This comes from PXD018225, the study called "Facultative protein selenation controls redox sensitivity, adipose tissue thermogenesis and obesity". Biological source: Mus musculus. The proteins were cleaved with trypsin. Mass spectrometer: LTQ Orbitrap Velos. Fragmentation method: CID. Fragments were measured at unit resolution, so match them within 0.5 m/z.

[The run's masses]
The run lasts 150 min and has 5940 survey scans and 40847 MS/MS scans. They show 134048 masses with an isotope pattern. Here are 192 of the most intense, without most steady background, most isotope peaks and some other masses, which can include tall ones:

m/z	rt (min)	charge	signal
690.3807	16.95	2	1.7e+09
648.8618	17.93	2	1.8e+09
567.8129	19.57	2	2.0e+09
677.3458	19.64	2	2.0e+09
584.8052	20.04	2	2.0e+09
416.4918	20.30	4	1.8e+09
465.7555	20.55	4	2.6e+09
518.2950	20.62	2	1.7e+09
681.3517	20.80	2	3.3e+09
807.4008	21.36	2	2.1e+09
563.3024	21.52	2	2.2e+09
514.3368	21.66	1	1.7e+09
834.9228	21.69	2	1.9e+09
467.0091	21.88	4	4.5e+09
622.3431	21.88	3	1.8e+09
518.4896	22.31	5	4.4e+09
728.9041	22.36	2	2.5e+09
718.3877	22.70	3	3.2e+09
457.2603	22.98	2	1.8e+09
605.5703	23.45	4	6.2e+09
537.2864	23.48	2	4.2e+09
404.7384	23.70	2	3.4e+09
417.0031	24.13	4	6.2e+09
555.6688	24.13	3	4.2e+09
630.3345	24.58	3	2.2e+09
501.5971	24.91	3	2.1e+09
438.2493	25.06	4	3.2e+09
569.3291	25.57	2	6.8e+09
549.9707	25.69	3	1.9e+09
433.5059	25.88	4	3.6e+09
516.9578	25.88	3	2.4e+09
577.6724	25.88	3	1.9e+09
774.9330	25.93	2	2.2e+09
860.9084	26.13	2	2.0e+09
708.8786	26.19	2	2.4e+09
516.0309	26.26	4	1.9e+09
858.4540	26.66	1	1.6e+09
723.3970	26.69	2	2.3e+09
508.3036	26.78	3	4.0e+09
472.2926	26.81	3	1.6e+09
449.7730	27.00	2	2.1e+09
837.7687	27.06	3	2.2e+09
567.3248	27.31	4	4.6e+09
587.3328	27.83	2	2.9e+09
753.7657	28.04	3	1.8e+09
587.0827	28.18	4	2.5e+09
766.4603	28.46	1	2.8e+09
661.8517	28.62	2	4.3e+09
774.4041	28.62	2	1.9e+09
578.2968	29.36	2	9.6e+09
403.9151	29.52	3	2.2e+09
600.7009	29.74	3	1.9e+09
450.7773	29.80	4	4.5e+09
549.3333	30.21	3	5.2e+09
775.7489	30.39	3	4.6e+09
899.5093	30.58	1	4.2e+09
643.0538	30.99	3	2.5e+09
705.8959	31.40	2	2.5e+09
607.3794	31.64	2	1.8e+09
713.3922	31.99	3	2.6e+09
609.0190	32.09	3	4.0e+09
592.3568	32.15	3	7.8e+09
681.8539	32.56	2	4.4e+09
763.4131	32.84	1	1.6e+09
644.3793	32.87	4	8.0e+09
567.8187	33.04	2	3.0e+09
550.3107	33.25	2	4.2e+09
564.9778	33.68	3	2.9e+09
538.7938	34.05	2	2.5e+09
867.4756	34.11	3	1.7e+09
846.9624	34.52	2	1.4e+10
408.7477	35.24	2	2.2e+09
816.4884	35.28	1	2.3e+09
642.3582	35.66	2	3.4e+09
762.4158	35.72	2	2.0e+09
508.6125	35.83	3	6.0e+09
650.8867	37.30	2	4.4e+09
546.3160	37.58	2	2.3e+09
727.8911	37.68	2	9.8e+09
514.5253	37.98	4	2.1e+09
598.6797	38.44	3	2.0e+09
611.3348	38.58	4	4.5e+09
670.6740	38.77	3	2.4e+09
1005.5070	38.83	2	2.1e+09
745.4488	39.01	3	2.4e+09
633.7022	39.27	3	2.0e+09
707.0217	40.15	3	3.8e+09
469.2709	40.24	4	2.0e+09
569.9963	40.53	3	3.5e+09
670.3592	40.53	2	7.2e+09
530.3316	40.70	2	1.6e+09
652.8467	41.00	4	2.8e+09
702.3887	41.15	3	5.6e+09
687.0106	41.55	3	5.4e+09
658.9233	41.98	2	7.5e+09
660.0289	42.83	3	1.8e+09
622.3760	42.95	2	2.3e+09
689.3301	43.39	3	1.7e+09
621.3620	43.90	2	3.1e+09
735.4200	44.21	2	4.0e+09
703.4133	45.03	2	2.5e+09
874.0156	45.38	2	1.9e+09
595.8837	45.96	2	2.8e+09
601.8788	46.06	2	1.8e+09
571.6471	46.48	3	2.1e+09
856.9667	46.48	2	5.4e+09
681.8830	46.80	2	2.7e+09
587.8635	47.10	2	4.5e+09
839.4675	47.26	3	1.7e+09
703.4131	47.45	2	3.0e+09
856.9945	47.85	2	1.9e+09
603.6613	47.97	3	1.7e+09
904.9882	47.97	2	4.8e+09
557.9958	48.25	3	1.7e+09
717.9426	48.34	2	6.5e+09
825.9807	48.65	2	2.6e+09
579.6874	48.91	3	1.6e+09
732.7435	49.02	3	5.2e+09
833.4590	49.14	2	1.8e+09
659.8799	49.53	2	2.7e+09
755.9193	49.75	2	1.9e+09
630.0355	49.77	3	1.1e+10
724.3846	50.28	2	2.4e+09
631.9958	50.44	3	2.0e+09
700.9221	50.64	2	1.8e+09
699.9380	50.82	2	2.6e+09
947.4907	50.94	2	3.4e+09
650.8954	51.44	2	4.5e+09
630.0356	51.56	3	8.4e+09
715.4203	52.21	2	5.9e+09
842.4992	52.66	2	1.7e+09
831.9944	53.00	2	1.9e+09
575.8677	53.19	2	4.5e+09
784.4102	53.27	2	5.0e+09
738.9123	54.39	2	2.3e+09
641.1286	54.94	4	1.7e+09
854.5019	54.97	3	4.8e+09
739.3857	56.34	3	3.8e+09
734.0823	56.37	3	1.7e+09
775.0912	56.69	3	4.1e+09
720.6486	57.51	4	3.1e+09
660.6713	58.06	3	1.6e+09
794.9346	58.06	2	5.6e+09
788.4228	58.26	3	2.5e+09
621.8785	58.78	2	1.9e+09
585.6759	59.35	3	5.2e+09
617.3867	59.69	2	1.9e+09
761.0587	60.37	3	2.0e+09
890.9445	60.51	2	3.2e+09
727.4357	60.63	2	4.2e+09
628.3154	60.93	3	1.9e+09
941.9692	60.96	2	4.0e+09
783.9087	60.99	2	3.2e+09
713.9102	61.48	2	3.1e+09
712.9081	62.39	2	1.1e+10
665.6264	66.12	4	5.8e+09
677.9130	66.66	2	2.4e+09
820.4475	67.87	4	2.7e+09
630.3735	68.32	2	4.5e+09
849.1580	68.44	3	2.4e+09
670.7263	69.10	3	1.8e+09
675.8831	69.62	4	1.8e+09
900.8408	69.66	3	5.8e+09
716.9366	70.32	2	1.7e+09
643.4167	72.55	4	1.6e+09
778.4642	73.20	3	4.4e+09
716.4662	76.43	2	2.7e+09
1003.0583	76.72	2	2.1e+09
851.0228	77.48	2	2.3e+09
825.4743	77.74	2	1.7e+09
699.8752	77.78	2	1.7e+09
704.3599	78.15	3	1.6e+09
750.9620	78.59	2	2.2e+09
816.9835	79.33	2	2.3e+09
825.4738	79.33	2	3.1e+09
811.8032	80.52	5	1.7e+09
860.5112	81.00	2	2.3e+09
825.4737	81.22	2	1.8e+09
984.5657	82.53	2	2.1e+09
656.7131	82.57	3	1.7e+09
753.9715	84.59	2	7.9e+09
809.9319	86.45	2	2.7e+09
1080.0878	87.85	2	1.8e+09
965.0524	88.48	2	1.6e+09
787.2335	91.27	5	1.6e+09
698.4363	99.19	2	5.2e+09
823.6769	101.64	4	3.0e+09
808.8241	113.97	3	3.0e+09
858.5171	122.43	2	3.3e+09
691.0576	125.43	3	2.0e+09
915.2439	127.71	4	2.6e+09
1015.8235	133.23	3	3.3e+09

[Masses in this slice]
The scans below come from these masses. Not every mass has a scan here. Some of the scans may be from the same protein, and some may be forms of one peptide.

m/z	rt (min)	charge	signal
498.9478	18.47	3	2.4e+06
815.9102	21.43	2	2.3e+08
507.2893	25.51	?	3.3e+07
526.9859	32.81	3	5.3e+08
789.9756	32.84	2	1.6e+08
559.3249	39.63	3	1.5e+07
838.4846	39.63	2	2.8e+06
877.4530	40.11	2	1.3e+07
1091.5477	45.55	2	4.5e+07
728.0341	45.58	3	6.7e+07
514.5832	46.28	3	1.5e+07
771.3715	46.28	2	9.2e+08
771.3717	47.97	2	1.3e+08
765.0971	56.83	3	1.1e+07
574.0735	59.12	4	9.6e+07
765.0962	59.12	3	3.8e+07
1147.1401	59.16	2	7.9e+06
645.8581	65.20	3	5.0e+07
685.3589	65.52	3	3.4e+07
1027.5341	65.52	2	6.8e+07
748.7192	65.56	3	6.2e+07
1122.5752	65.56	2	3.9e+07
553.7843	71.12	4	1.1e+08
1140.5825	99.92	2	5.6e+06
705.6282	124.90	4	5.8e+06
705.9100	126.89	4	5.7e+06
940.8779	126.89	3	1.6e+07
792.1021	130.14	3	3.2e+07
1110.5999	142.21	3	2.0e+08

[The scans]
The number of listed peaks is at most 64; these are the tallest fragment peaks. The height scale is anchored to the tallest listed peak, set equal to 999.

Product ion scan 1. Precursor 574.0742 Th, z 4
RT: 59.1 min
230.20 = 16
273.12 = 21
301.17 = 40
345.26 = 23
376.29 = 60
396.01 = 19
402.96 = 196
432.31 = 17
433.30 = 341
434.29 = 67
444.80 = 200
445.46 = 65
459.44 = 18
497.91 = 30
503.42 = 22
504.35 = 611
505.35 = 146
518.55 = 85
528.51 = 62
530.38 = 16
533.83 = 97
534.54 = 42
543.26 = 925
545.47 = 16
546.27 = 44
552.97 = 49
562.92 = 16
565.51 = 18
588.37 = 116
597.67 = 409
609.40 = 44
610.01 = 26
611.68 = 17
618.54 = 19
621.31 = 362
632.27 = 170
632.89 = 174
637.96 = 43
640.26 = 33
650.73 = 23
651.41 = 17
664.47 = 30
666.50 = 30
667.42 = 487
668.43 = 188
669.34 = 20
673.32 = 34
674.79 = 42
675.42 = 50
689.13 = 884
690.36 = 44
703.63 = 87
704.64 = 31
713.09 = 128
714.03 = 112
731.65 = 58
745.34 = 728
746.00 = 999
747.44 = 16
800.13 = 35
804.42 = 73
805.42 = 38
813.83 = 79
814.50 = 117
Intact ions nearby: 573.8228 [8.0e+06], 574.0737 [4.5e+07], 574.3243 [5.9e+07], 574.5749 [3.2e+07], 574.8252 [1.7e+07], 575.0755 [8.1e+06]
Fragment assignments: 376.29 -> y1+ +K[+229.1629], 433.30 -> y2+ +G, 504.35 -> y3+ +A, 667.42 -> y4+ +Y, 804.42 -> y5+ +H, 402.96 -> y5++, 703.63 -> y9++, 345.26 -> b1+ +[+229.1629]-D, 444.80 -> b4++ +K[+229.1629]AD, 518.55 -> b5++ +F, 632.27 -> b6++ +C[+125.0477], 689.13 -> b7++ +I, 543.26 -> b9+++ +IH, 597.67 -> b10+++ +Y, 621.31 -> b11+++ +A, 745.34 -> b8++ or a3+, 434.29 -> y2+ M+1, 505.35 -> y3+ M+1, 668.43 -> y4+ M+1, 805.42 -> y5+ M+1
Best hit: [+229.1629]-DK[+229.1629]ADFC[+125.0477]IIHYAGK[+229.1629] (0.99)
From: Myosin-9 (Myh9, Q8VDD5) (or a close relative)

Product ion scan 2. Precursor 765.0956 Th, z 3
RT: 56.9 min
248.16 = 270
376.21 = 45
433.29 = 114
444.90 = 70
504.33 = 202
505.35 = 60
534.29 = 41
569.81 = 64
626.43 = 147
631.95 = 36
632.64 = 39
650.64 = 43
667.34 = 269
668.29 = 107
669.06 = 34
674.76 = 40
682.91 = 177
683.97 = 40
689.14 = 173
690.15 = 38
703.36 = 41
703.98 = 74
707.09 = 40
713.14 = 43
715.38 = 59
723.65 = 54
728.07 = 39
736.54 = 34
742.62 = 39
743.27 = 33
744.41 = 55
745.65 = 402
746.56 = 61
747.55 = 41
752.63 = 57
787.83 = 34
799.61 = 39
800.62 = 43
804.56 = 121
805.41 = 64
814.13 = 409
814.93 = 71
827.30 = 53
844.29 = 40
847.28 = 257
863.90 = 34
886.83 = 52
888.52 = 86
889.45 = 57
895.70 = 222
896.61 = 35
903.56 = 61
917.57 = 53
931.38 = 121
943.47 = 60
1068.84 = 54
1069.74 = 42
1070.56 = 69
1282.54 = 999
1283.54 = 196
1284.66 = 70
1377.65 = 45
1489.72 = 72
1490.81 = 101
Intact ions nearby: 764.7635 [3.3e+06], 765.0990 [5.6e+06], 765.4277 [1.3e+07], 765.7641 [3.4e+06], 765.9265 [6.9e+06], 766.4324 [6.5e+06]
Same neutral mass as scan 1, at another charge, but 2 min earlier. Recurring here: scan 1's b4++, b7++, y1+, y2+, y3+, y4+, y5+ and y9++.
Fragment assignments: 376.21 -> y1+ +K[+229.1629], 433.29 -> y2+ +G, 504.33 -> y3+ +A, 667.34 -> y4+ +Y, 804.56 -> y5+ +H, 917.57 -> y6+ +I, 703.36 -> y9++ +FC[+125.0477]I, 888.52 -> b4+, 444.90 -> b4++, 689.14 -> b7++ +FC[+125.0477]I, 1489.72 -> b8+ +I, 745.65 -> b8++, 814.13 -> b9++ +H, 895.70 -> b10++ +Y, 931.38 -> b11++ +A, 505.35 -> y3+ M+1, 668.29 -> y4+ M+1, 805.41 -> y5+ M+1, 889.45 -> b4+ M+1
Best hit: [+229.1629]-DK[+229.1629]ADFC[+125.0477]IIHYAGK[+229.1629] (0.99)
From: Myosin-9 (Myh9, Q8VDD5) (or a close relative)

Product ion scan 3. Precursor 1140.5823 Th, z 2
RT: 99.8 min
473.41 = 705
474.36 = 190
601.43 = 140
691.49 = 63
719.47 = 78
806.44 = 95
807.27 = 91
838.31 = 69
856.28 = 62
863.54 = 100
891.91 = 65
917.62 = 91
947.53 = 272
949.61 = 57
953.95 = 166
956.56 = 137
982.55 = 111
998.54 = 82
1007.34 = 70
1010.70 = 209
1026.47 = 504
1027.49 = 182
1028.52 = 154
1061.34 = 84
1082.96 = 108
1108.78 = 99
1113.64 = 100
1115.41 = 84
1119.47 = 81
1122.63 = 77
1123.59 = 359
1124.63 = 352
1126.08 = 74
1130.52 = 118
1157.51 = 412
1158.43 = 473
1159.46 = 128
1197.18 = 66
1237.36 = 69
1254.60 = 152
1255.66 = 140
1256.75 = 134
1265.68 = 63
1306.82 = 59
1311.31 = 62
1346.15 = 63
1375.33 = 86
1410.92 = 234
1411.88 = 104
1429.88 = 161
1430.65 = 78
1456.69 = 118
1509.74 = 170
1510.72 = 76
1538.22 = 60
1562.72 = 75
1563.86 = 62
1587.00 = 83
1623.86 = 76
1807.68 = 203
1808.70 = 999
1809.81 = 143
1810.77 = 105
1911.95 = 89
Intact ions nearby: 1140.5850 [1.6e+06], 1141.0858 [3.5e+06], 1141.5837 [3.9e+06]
Fragment assignments: 473.41 -> y2+ +PK[+229.1629], 1123.59 -> y7+, 719.47 -> b5+, 806.44 -> b6+ +S, 863.54 -> b7+ +G, 1157.51 -> b9+ +YM, 1807.68 -> b14+, 1456.69 -> y10-H2O+, 691.49 -> a5+, 1026.47 -> y6+ or b8+, 1254.60 -> y8+ or b10+, 474.36 -> y2+ M+1
Best hit: [+229.1629]-ASMSLSGYMPPLC[+125.0477]DPK[+229.1629] (0.99)
From: Patatin-like phospholipase domain-containing protein 7 (Pnpla7, A2AJ88)

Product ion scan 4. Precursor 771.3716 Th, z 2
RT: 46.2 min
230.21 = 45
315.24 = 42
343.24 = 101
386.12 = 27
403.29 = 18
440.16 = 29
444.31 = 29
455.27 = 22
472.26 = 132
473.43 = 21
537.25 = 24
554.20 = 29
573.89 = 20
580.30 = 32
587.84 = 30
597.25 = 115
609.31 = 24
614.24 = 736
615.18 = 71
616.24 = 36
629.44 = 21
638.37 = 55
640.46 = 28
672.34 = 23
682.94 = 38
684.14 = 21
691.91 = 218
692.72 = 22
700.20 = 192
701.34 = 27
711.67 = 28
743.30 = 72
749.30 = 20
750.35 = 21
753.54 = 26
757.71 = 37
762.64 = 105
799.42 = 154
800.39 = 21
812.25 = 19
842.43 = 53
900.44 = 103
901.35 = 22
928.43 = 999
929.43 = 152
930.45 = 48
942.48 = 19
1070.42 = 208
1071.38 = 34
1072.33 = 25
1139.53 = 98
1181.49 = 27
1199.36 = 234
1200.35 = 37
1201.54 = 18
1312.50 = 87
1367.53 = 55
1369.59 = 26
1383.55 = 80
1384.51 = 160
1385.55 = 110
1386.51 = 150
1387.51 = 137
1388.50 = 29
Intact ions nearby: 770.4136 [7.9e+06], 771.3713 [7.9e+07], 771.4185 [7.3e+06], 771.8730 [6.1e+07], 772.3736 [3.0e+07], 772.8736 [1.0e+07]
Fragment assignments: 403.29 -> y2+ +C[+125.0477]R, 614.24 -> y4+ +PN, 743.30 -> y5+ +E, 842.43 -> y6+ +V, 1070.42 -> y7+ +C[+125.0477], 1199.36 -> y8+ +E, 343.24 -> b1+ +[+229.1629]-L, 472.26 -> b2+ +E, 700.20 -> b3+ +C[+125.0477], 799.42 -> b4+ +V, 928.43 -> b5+ +E, 1139.53 -> b7+ +PN, 1367.53 -> b8+ +C[+125.0477], 386.12 -> y2-NH3+, 597.25 -> y4-NH3+, 1181.49 -> y8-H2O+, 455.27 -> b2-NH3+, 315.24 -> a1+, 444.31 -> a2+, 672.34 -> a3+, 900.44 -> a5+, 762.64 -> parent-H2O++, 473.43 -> b2+ M+1, 615.18 -> y4+ M+1, 701.34 -> b3+ M+1, 800.39 -> b4+ M+1, 929.43 -> b5+ M+1, 1071.38 -> y7+ M+1, 1200.35 -> y8+ M+1
Best hit: [+229.1629]-LEC[+125.0477]VEPNC[+125.0477]R (0.99)
From: Large ribosomal subunit protein eL42 (Rpl36a, P83882)

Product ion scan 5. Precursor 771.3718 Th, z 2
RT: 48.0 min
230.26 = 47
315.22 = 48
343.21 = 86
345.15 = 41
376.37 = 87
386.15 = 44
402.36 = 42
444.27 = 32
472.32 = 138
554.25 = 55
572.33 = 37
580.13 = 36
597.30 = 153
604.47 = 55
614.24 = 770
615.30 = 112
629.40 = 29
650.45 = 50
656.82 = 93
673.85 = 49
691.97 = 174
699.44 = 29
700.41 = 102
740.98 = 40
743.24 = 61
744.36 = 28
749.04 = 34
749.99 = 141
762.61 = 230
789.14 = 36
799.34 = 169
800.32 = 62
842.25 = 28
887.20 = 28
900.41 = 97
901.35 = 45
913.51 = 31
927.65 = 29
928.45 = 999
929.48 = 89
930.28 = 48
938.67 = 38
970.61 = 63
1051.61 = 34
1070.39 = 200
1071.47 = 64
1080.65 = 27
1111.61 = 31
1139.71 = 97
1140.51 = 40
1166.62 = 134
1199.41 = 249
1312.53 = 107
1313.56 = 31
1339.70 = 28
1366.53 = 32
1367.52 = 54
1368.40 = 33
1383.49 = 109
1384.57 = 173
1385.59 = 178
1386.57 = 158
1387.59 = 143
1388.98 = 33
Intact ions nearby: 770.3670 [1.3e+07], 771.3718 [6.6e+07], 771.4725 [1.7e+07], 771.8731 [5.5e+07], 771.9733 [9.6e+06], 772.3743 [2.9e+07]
The same precursor as scan 4, but 2 min later. Recurring here: that scan's b3+, b4+, b5+, b8+, y4+, y5+, y7+ and y8+.
Fragment assignments: 614.24 -> y4+, 743.24 -> y5+ +E, 1070.39 -> y7+ +C[+125.0477]V, 1199.41 -> y8+ +E, 343.21 -> b1+ +[+229.1629]-L, 472.32 -> b2+ +E, 700.41 -> b3+ +C[+125.0477], 799.34 -> b4+ +V, 928.45 -> b5+ +E, 1367.52 -> b8+ +PNC[+125.0477], 386.15 -> y2-NH3+, 597.30 -> y4-NH3+, 315.22 -> a1+, 444.27 -> a2+, 900.41 -> a5+, 1111.61 -> a7+, 762.61 -> parent-H2O++, 615.30 -> y4+ M+1, 744.36 -> y5+ M+1, 800.32 -> b4+ M+1, 929.48 -> b5+ M+1, 1071.47 -> y7+ M+1, 1368.40 -> b8+ M+1
Best hit: [+229.1629]-LEC[+125.0477]VEPNC[+125.0477]R (0.99)
From: Large ribosomal subunit protein eL42 (Rpl36a, P83882)

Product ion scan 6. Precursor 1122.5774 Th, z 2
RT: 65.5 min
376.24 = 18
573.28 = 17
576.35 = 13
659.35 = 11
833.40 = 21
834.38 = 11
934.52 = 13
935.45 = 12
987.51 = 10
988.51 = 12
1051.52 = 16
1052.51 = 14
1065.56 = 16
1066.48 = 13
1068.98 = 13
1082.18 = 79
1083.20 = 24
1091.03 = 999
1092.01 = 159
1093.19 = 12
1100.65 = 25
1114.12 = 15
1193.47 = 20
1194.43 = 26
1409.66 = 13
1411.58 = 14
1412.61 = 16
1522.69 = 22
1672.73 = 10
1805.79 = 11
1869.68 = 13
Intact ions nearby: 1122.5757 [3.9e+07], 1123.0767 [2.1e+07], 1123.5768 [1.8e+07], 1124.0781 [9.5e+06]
Fragment assignments: 376.24 -> y1+ +K[+229.1629], 576.35 -> y3+ +AE, 573.28 -> b3+ +[+229.1629]-LTE, 833.40 -> b5+ +ME, 1065.56 -> b7+ +TM, 1522.69 -> y11-H2O+, 834.38 -> b5+ M+1, 1066.48 -> b7+ M+1
Best hit: [+229.1629]-LTEMETMQSQLM[+15.9949]AEK[+229.1629] (0.90)
From: Myosin-9 (Myh9, Q8VDD5)

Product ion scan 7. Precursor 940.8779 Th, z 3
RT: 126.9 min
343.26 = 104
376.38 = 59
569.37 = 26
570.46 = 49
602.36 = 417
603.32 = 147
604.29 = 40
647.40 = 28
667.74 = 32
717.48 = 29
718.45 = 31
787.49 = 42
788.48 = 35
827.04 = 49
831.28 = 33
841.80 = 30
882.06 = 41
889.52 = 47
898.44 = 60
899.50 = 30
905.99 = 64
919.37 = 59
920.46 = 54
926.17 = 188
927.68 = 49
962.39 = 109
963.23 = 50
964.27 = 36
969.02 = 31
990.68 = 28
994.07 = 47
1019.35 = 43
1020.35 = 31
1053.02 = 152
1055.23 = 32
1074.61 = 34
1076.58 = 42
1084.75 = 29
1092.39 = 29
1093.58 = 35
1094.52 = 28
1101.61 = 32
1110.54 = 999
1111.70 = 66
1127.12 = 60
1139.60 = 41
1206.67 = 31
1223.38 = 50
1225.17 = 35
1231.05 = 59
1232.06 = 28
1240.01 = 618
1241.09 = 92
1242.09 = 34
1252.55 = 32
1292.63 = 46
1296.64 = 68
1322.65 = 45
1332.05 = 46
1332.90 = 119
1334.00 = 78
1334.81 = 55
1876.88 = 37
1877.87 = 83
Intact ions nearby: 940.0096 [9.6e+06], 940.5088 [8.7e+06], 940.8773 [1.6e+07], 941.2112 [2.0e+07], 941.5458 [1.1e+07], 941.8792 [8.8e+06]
Fragment assignments: 376.38 -> y1+ +K[+229.1629], 602.36 -> y3+ +PE, 717.48 -> y4+ +D, 1074.61 -> y5+ +K[+229.1629], 1292.63 -> y7+ +SM, 841.80 -> y10++ +LYL, 962.39 -> y13++ +LGA, 1240.01 -> y18++, 343.26 -> b1+ +[+229.1629]-L, 569.37 -> b3+ +PE, 898.44 -> b6+ +TID, 1139.60 -> b9+ +LGA, 570.46 -> b9++, 1252.55 -> b10+ +L, 1053.02 -> b15++, 1110.54 -> b16++ +D, 1223.38 -> b18++ +PE, 603.32 -> y3+ M+1, 899.50 -> b6+ M+1
Best hit: [+229.1629]-LPETIDLGALYLSMK[+229.1629]DPEK[+229.1629] (0.99)
From: Pleckstrin (Plek, Q9JHK5)

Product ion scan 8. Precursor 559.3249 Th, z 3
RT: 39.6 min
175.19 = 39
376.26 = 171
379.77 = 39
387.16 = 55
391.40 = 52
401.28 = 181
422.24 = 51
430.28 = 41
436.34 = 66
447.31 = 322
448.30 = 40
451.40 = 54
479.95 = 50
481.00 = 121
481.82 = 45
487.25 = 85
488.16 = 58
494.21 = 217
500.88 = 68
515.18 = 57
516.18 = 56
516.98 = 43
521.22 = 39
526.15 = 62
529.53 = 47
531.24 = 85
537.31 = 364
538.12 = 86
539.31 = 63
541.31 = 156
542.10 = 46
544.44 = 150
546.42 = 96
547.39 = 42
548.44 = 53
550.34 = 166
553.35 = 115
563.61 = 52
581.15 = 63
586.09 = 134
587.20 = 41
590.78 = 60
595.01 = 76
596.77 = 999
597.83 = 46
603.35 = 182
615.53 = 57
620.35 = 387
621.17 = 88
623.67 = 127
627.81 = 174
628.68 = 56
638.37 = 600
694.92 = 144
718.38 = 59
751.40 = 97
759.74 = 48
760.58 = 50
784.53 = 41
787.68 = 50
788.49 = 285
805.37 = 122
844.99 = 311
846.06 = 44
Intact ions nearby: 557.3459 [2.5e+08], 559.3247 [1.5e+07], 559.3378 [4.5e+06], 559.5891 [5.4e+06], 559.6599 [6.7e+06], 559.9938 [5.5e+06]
Fragment assignments: 175.19 -> y1+ +R, 401.28 -> y3+ +LL, 603.35 -> y5+ +SD, 718.38 -> y6+ +D, 805.37 -> y7+ +S, 436.34 -> b6++, 479.95 -> b7++ +S, 537.31 -> b8++ +D, 638.37 -> b10++ +SD, 694.92 -> b11++ +L, 751.40 -> b12++ +L, 494.21 -> y9-H2O++, 541.31 -> b3-NH3+, 553.35 -> parent-H2O+++
Best hit: [+229.1629]-RATISLSDSDLLR (0.99)
From: ATP-dependent RNA helicase DHX30 (Dhx30, Q99PU8)

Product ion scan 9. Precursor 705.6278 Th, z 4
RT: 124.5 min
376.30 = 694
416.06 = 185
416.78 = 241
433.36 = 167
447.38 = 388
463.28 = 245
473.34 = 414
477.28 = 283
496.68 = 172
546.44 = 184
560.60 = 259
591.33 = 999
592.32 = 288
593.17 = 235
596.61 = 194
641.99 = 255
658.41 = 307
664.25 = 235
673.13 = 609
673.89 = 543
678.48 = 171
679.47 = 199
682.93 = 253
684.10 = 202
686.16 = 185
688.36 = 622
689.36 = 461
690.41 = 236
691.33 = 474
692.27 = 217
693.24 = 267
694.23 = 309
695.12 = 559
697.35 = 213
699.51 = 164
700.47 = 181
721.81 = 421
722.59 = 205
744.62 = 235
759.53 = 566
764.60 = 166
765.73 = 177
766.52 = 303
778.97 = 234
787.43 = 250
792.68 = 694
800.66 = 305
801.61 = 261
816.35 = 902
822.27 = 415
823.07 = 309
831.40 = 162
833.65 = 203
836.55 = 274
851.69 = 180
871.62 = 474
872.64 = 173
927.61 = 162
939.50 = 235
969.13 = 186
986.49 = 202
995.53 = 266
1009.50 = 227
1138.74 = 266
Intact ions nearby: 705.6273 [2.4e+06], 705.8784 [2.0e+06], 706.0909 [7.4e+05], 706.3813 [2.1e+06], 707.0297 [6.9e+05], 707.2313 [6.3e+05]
Fragment assignments: none
Best hit: no confident match

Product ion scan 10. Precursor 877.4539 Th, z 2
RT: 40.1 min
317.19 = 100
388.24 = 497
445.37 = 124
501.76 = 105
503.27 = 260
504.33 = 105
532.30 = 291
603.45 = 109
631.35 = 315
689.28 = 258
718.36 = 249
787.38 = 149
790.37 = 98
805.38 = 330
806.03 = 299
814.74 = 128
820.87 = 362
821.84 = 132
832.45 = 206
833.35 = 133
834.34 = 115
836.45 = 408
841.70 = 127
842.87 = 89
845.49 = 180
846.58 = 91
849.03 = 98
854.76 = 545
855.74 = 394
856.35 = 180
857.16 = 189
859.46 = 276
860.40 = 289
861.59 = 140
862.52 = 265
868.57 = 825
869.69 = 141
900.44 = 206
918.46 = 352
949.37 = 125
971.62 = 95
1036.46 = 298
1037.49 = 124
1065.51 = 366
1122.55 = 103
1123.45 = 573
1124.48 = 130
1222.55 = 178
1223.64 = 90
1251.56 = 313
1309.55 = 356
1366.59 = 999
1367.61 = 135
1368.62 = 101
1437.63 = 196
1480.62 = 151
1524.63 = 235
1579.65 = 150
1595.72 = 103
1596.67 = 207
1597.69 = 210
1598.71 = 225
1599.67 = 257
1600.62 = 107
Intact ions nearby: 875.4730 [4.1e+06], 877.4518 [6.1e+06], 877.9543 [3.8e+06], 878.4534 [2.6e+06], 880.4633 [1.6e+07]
Fragment assignments: 388.24 -> y3+ +NVR, 503.27 -> y4+ +D, 689.28 -> y6+ +GE, 836.45 -> y7+ +F, 949.37 -> y8+ +L, 1036.46 -> y9+ +S, 1123.45 -> y10+ +S, 1222.55 -> y11+ +V, 1309.55 -> y12+ +S, 1437.63 -> y13+ +Q, 317.19 -> b1+ +[+229.1629]-S, 532.30 -> b3+ +QS, 631.35 -> b4+ +V, 718.36 -> b5+ +S, 805.38 -> b6+ +S, 918.46 -> b7+ +L, 1065.51 -> b8+ +F, 1122.55 -> b9+ +G, 1251.56 -> b10+ +E, 1366.59 -> b11+ +D, 1480.62 -> b12+ +N, 1579.65 -> b13+ +V, 787.38 -> b6-H2O+, 900.44 -> b7-H2O+, 868.57 -> parent-H2O++, 1037.49 -> y9+ M+1, 1124.48 -> y10+ M+1, 1223.64 -> y11+ M+1, 1367.61 -> b11+ M+1
Best hit: [+229.1629]-SQSVSSLFGEDNVR (0.99)
From: BRI3-binding protein (Bri3bp, Q8BXV2)

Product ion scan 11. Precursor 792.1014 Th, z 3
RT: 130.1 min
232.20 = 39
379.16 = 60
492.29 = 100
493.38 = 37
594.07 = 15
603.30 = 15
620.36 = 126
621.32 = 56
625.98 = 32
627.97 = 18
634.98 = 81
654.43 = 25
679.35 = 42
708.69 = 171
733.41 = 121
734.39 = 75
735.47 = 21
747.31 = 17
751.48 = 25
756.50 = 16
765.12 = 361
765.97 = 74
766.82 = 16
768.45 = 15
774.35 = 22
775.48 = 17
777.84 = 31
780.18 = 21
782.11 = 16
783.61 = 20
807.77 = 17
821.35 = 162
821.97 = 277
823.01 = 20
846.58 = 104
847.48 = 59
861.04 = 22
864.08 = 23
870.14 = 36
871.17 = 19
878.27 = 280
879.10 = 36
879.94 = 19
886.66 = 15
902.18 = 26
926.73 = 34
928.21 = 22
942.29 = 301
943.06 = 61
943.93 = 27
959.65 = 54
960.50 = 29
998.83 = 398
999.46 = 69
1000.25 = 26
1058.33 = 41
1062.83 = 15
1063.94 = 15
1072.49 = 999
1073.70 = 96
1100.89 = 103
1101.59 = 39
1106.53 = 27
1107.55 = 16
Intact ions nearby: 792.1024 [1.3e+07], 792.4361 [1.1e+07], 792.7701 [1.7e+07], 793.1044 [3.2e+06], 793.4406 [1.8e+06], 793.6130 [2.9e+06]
Fragment assignments: 232.20 -> y2+ +GR, 379.16 -> y3+ +F, 492.29 -> y4+ +I, 620.36 -> y5+ +Q, 846.58 -> y7+ +LI, 959.65 -> y8+ +L, 1106.53 -> y9+ +F, 861.04 -> y15++, 926.73 -> y16++ +M, 654.43 -> b4+, 751.48 -> b5+ +P, 634.98 -> b10++, 708.69 -> b11++ +F, 765.12 -> b12++ +L, 821.35 -> b13++ +L, 878.27 -> b14++ +I, 942.29 -> b15++ +Q, 998.83 -> b16++ +I, 1072.49 -> b17++ +F, 1100.89 -> b18++ +G, 493.38 -> y4+ M+1, 621.32 -> y5+ M+1, 847.48 -> y7+ M+1, 960.50 -> y8+ M+1, 1107.55 -> y9+ M+1
Best hit: [+229.1629]-HGVMPSAETEFLLIQIFGR (0.99)
From: Evolutionarily conserved signaling intermediate in Toll pathway, mitochondrial (Ecsit, Q9QZH6)

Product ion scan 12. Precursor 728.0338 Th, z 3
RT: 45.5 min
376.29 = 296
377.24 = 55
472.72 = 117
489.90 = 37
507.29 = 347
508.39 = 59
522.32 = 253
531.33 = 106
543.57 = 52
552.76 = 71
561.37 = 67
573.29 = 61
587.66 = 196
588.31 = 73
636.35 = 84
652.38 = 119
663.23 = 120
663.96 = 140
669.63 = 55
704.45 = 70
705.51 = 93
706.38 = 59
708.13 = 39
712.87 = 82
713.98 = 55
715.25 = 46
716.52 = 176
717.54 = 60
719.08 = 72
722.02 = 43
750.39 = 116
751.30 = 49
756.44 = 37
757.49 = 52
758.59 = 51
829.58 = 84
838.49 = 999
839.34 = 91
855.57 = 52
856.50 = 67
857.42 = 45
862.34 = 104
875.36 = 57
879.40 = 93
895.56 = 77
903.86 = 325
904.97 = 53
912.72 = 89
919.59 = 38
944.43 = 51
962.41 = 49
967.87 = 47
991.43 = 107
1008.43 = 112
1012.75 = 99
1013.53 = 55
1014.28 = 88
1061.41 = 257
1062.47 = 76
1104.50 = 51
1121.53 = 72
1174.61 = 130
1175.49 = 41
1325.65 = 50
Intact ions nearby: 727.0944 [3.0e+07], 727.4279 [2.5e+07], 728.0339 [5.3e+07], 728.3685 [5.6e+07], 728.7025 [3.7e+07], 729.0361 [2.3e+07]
Fragment assignments: 376.29 -> y1+ +K[+229.1629], 507.29 -> y2+ +M, 636.35 -> y3+ +E, 750.39 -> y4+ +N, 879.40 -> y5+ +E, 1008.43 -> y6+ +E, 1121.53 -> y7+ +I, 561.37 -> y7++, 919.59 -> y14++, 573.29 -> b3+ +[+229.1629]-DVE, 704.45 -> b4+ +M, 875.36 -> b6+ +GN, 962.41 -> b7+ +S, 1061.41 -> b8+ +V, 531.33 -> b8++, 1174.61 -> b9+ +I, 587.66 -> b9++, 652.38 -> b10++ +E, 838.49 -> b13++ +ENE, 903.86 -> b14++ +M, 862.34 -> y5-NH3+, 991.43 -> y6-NH3+, 1104.50 -> y7-NH3+, 944.43 -> b7-H2O+, 472.72 -> b7-H2O++, 522.32 -> b8-H2O++, 829.58 -> b13-H2O++, 377.24 -> y1+ M+1, 508.39 -> y2+ M+1, 751.30 -> y4+ M+1, 1062.47 -> b8+ M+1, 1175.49 -> b9+ M+1
Best hit: [+229.1629]-DVEMGNSVIEENEMK[+229.1629] (0.99)
From: Excitatory amino acid transporter 1 (Slc1a3, P56564)

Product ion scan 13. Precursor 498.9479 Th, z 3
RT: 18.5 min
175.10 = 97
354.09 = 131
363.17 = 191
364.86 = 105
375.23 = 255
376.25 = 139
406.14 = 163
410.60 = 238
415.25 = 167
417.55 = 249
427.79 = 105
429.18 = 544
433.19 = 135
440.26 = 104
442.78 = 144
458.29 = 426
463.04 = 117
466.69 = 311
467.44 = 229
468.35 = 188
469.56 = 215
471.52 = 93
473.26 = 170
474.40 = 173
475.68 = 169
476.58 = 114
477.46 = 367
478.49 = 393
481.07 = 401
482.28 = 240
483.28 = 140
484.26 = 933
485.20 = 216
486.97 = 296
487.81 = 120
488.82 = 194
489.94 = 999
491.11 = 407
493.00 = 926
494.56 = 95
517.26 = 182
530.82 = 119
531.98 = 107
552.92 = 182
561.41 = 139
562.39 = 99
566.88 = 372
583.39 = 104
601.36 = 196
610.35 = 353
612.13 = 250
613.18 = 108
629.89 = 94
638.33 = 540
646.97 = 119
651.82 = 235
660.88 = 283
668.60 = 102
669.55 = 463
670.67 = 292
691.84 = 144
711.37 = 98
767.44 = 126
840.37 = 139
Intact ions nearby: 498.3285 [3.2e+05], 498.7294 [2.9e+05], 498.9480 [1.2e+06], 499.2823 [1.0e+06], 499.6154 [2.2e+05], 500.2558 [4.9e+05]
Fragment assignments: 175.10 -> y1+ +R, 363.17 -> y3+ +ST, 638.33 -> y5+ +FQ, 767.44 -> y6+ +E, 364.86 -> b4++, 429.18 -> b5++ +E, 566.88 -> b7++ +FQ, 610.35 -> b8++ +S, 660.88 -> b9++ +T, 473.26 -> y4-H2O+, 583.39 -> b3-NH3+, 493.00 -> parent-H2O+++
Best hit: [+229.1629]-RLTQEFQSTR (0.99)
From: rRNA methyltransferase 2, mitochondrial (Mrm2, Q9CPY0)

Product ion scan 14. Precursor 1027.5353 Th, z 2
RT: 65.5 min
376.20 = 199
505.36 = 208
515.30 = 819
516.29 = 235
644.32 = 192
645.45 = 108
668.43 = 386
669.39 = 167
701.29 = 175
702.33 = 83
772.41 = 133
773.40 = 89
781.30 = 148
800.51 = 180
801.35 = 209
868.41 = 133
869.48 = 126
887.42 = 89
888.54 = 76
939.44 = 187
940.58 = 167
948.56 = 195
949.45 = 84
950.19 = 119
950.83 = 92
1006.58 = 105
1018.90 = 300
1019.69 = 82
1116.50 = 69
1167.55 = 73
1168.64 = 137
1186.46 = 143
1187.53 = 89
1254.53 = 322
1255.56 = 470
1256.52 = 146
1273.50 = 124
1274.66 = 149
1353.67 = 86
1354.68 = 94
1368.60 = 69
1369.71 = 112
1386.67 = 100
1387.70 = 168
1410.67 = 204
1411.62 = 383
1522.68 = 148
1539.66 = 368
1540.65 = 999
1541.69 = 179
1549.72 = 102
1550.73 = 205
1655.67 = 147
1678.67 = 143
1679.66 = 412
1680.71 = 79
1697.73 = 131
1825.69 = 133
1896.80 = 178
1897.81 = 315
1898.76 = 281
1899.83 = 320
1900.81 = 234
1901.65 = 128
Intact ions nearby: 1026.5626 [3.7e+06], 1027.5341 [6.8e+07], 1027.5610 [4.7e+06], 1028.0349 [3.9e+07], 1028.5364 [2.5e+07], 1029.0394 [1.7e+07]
Fragment assignments: 376.20 -> y1+ +K[+229.1629], 505.36 -> y2+ +E, 668.43 -> y3+ +Y, 781.30 -> y4+ +L, 868.41 -> y5+ +S, 939.44 -> y6+ +A, 1167.55 -> y7+ +C[+125.0477], 1254.53 -> y8+ +S, 1353.67 -> y9+ +V, 1410.67 -> y10+ +G, 1539.66 -> y11+ +E, 515.30 -> b3+ +[+229.1629]-GLD, 644.32 -> b4+ +E, 701.29 -> b5+ +G, 800.51 -> b6+ +V, 887.42 -> b7+ +S, 1186.46 -> b9+ +C[+125.0477]A, 1273.50 -> b10+ +S, 1386.67 -> b11+ +L, 1549.72 -> b12+ +Y, 1678.67 -> b13+ +E, 1522.68 -> y11-NH3+, 1168.64 -> b9-H2O+, 1255.56 -> b10-H2O+, 1368.60 -> b11-H2O+, 772.41 -> a6+, 1018.90 -> parent-H2O++, 516.29 -> b3+ M+1, 645.45 -> b4+ M+1, 669.39 -> y3+ M+1, 702.33 -> b5+ M+1, 1187.53 -> b9+ M+1, 1256.52 -> b10-H2O+ M+1
Best hit: [+229.1629]-GLDEGVSC[+125.0477]ASLYEK[+229.1629] (0.99)
From: Polyamine-transporting ATPase 13A3 (Atp13a3, Q5XF89)

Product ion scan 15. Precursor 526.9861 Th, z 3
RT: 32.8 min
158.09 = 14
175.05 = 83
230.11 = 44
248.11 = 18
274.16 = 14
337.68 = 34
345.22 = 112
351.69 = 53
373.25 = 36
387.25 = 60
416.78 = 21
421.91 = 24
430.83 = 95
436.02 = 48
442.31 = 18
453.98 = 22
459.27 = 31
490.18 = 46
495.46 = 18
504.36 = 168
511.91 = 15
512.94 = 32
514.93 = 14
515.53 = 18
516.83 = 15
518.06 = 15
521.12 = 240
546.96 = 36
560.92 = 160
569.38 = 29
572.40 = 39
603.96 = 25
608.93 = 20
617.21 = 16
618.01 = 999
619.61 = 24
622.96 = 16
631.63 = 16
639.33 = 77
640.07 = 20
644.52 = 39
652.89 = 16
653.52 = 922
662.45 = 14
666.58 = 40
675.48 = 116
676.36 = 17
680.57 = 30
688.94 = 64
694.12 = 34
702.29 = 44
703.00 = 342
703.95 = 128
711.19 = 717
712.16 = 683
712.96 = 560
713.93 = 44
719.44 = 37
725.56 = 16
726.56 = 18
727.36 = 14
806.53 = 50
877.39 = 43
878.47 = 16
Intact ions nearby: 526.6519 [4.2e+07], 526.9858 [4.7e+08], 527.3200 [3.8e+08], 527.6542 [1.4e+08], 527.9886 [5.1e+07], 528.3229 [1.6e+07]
Fragment assignments: 175.05 -> y1+ +R, 459.27 -> y4+ +NAV, 230.11 -> y4++, 572.40 -> y5+ +L, 719.44 -> y6+ +F, 806.53 -> y7+ +S, 877.39 -> y8+ +A, 387.25 -> b3++ +[+229.1629]-DK[+229.1629]A, 504.36 -> b5++ +SF, 560.92 -> b6++ +L, 653.52 -> b8++ +NA, 703.00 -> b9++ +V, 345.22 -> y3+ or b1+, 430.83 -> b4++ or y8-NH3++, 618.01 -> y9++ or b7++, 521.12 -> parent-H2O+++, 878.47 -> y8+ M+1
Best hit: [+229.1629]-DK[+229.1629]ASFLNAVR (0.99)
From: Evolutionarily conserved signaling intermediate in Toll pathway, mitochondrial (Ecsit, Q9QZH6)

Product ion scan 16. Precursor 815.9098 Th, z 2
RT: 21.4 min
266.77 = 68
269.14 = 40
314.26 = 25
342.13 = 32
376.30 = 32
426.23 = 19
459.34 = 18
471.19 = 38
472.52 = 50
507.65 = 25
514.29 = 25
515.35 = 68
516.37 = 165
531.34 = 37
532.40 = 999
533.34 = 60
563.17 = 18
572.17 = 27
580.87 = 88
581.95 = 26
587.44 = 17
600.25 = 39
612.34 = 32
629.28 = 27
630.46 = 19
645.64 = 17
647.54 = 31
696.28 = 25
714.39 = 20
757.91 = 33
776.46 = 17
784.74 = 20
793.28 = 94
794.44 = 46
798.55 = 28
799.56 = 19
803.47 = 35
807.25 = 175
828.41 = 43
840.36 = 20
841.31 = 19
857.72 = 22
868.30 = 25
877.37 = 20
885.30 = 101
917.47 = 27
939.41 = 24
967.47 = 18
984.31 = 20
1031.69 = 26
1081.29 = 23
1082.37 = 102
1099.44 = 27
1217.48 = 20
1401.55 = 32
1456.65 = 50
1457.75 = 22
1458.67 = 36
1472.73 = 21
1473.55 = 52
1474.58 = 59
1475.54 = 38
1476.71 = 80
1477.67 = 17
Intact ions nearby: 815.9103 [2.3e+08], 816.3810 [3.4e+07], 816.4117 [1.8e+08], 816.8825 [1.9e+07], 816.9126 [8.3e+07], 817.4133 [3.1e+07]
Fragment assignments: 532.40 -> y2+ +K[+229.1629]R, 647.54 -> y3+ +D, 803.47 -> y5+ +GV, 917.47 -> y6+ +N, 1031.69 -> y7+ +N, 516.37 -> y7++, 580.87 -> y8++ +E, 342.13 -> b2+ +C[+125.0477]L, 471.19 -> b3+ +E, 600.25 -> b4+ +E, 714.39 -> b5+ +N, 828.41 -> b6+ +N, 885.30 -> b7+ +G, 1099.44 -> b9+ +VD, 1456.65 -> b10+ +K[+229.1629], 514.29 -> y2-H2O+, 515.35 -> y2-NH3+, 696.28 -> b5-H2O+, 868.30 -> b7-NH3+, 1082.37 -> b9-NH3+, 314.26 -> a2+, 572.17 -> a4+, 807.25 -> parent-H2O++, 533.34 -> y2+ M+1, 1457.75 -> b10+ M+1
Best hit: C[+125.0477]LEENNGVDK[+229.1629]R (0.50); else C[+125.0477]IEENNGVDK[+229.1629]R (0.50)
I/L variants: identical fragment masses.
From: Excitatory amino acid transporter 1 (Slc1a3, P56564) (or a close relative)

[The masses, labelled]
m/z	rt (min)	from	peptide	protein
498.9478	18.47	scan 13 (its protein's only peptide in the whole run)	[+229.1629]-RLTQEFQSTR	Mrm2 (rests on one peptide)
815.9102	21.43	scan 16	C[+125.0477]LEENNGVDK[+229.1629]R (I or L uncertain)	Slc1a3 (or a close relative)
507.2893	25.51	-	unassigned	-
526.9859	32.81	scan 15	[+229.1629]-DK[+229.1629]ASFLNAVR	Ecsit
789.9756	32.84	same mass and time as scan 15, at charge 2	[+229.1629]-DK[+229.1629]ASFLNAVR	Ecsit
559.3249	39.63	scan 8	[+229.1629]-RATISLSDSDLLR	Dhx30
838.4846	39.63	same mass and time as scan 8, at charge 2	[+229.1629]-RATISLSDSDLLR	Dhx30
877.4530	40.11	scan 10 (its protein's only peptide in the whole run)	[+229.1629]-SQSVSSLFGEDNVR	Bri3bp (rests on one peptide)
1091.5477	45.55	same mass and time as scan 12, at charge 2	[+229.1629]-DVEMGNSVIEENEMK[+229.1629]	Slc1a3
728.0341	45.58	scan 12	[+229.1629]-DVEMGNSVIEENEMK[+229.1629]	Slc1a3
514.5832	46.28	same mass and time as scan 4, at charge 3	[+229.1629]-LEC[+125.0477]VEPNC[+125.0477]R	Rpl36a
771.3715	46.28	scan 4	[+229.1629]-LEC[+125.0477]VEPNC[+125.0477]R	Rpl36a
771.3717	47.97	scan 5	[+229.1629]-LEC[+125.0477]VEPNC[+125.0477]R	Rpl36a
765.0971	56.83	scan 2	[+229.1629]-DK[+229.1629]ADFC[+125.0477]IIHYAGK[+229.1629]	Myh9 (or a close relative)
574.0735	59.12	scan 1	[+229.1629]-DK[+229.1629]ADFC[+125.0477]IIHYAGK[+229.1629]	Myh9 (or a close relative)
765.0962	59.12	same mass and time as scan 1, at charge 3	[+229.1629]-DK[+229.1629]ADFC[+125.0477]IIHYAGK[+229.1629]	Myh9 (or a close relative)
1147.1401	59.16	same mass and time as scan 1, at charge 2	[+229.1629]-DK[+229.1629]ADFC[+125.0477]IIHYAGK[+229.1629]	Myh9 (or a close relative)
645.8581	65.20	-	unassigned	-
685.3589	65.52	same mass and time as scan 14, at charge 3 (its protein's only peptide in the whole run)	[+229.1629]-GLDEGVSC[+125.0477]ASLYEK[+229.1629]	Atp13a3 (rests on one peptide)
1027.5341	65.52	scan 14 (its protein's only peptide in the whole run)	[+229.1629]-GLDEGVSC[+125.0477]ASLYEK[+229.1629]	Atp13a3 (rests on one peptide)
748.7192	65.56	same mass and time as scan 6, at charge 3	[+229.1629]-LTEMETMQSQLM[+15.9949]AEK[+229.1629]	Myh9
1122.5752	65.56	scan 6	[+229.1629]-LTEMETMQSQLM[+15.9949]AEK[+229.1629]	Myh9
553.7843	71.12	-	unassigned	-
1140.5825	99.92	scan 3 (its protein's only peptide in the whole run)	[+229.1629]-ASMSLSGYMPPLC[+125.0477]DPK[+229.1629]	Pnpla7 (rests on one peptide)
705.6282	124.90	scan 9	unassigned	-
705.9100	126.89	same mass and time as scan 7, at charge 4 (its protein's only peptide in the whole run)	[+229.1629]-LPETIDLGALYLSMK[+229.1629]DPEK[+229.1629]	Plek (rests on one peptide)
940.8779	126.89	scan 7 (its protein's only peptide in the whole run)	[+229.1629]-LPETIDLGALYLSMK[+229.1629]DPEK[+229.1629]	Plek (rests on one peptide)
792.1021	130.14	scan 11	[+229.1629]-HGVMPSAETEFLLIQIFGR	Ecsit
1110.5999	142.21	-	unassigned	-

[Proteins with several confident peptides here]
- Scans 1, 2 and 6: 2 peptides of Myosin-9 (Myh9, Q8VDD5). These scans cover residues 564-576 and 868-882 of its 1960 residues. 1 of the peptides could also come from a close relative.
- Scans 11 and 15: 2 peptides of Evolutionarily conserved signaling intermediate in Toll pathway, mitochondrial (Ecsit, Q9QZH6). These scans cover residues 85-94 and 171-189 of its 435 residues.
- Scans 12 and 16: 2 peptides of Excitatory amino acid transporter 1 (Slc1a3, P56564). These scans cover residues 375-385 and 506-520 of its 543 residues. 1 of the peptides could also come from a close relative.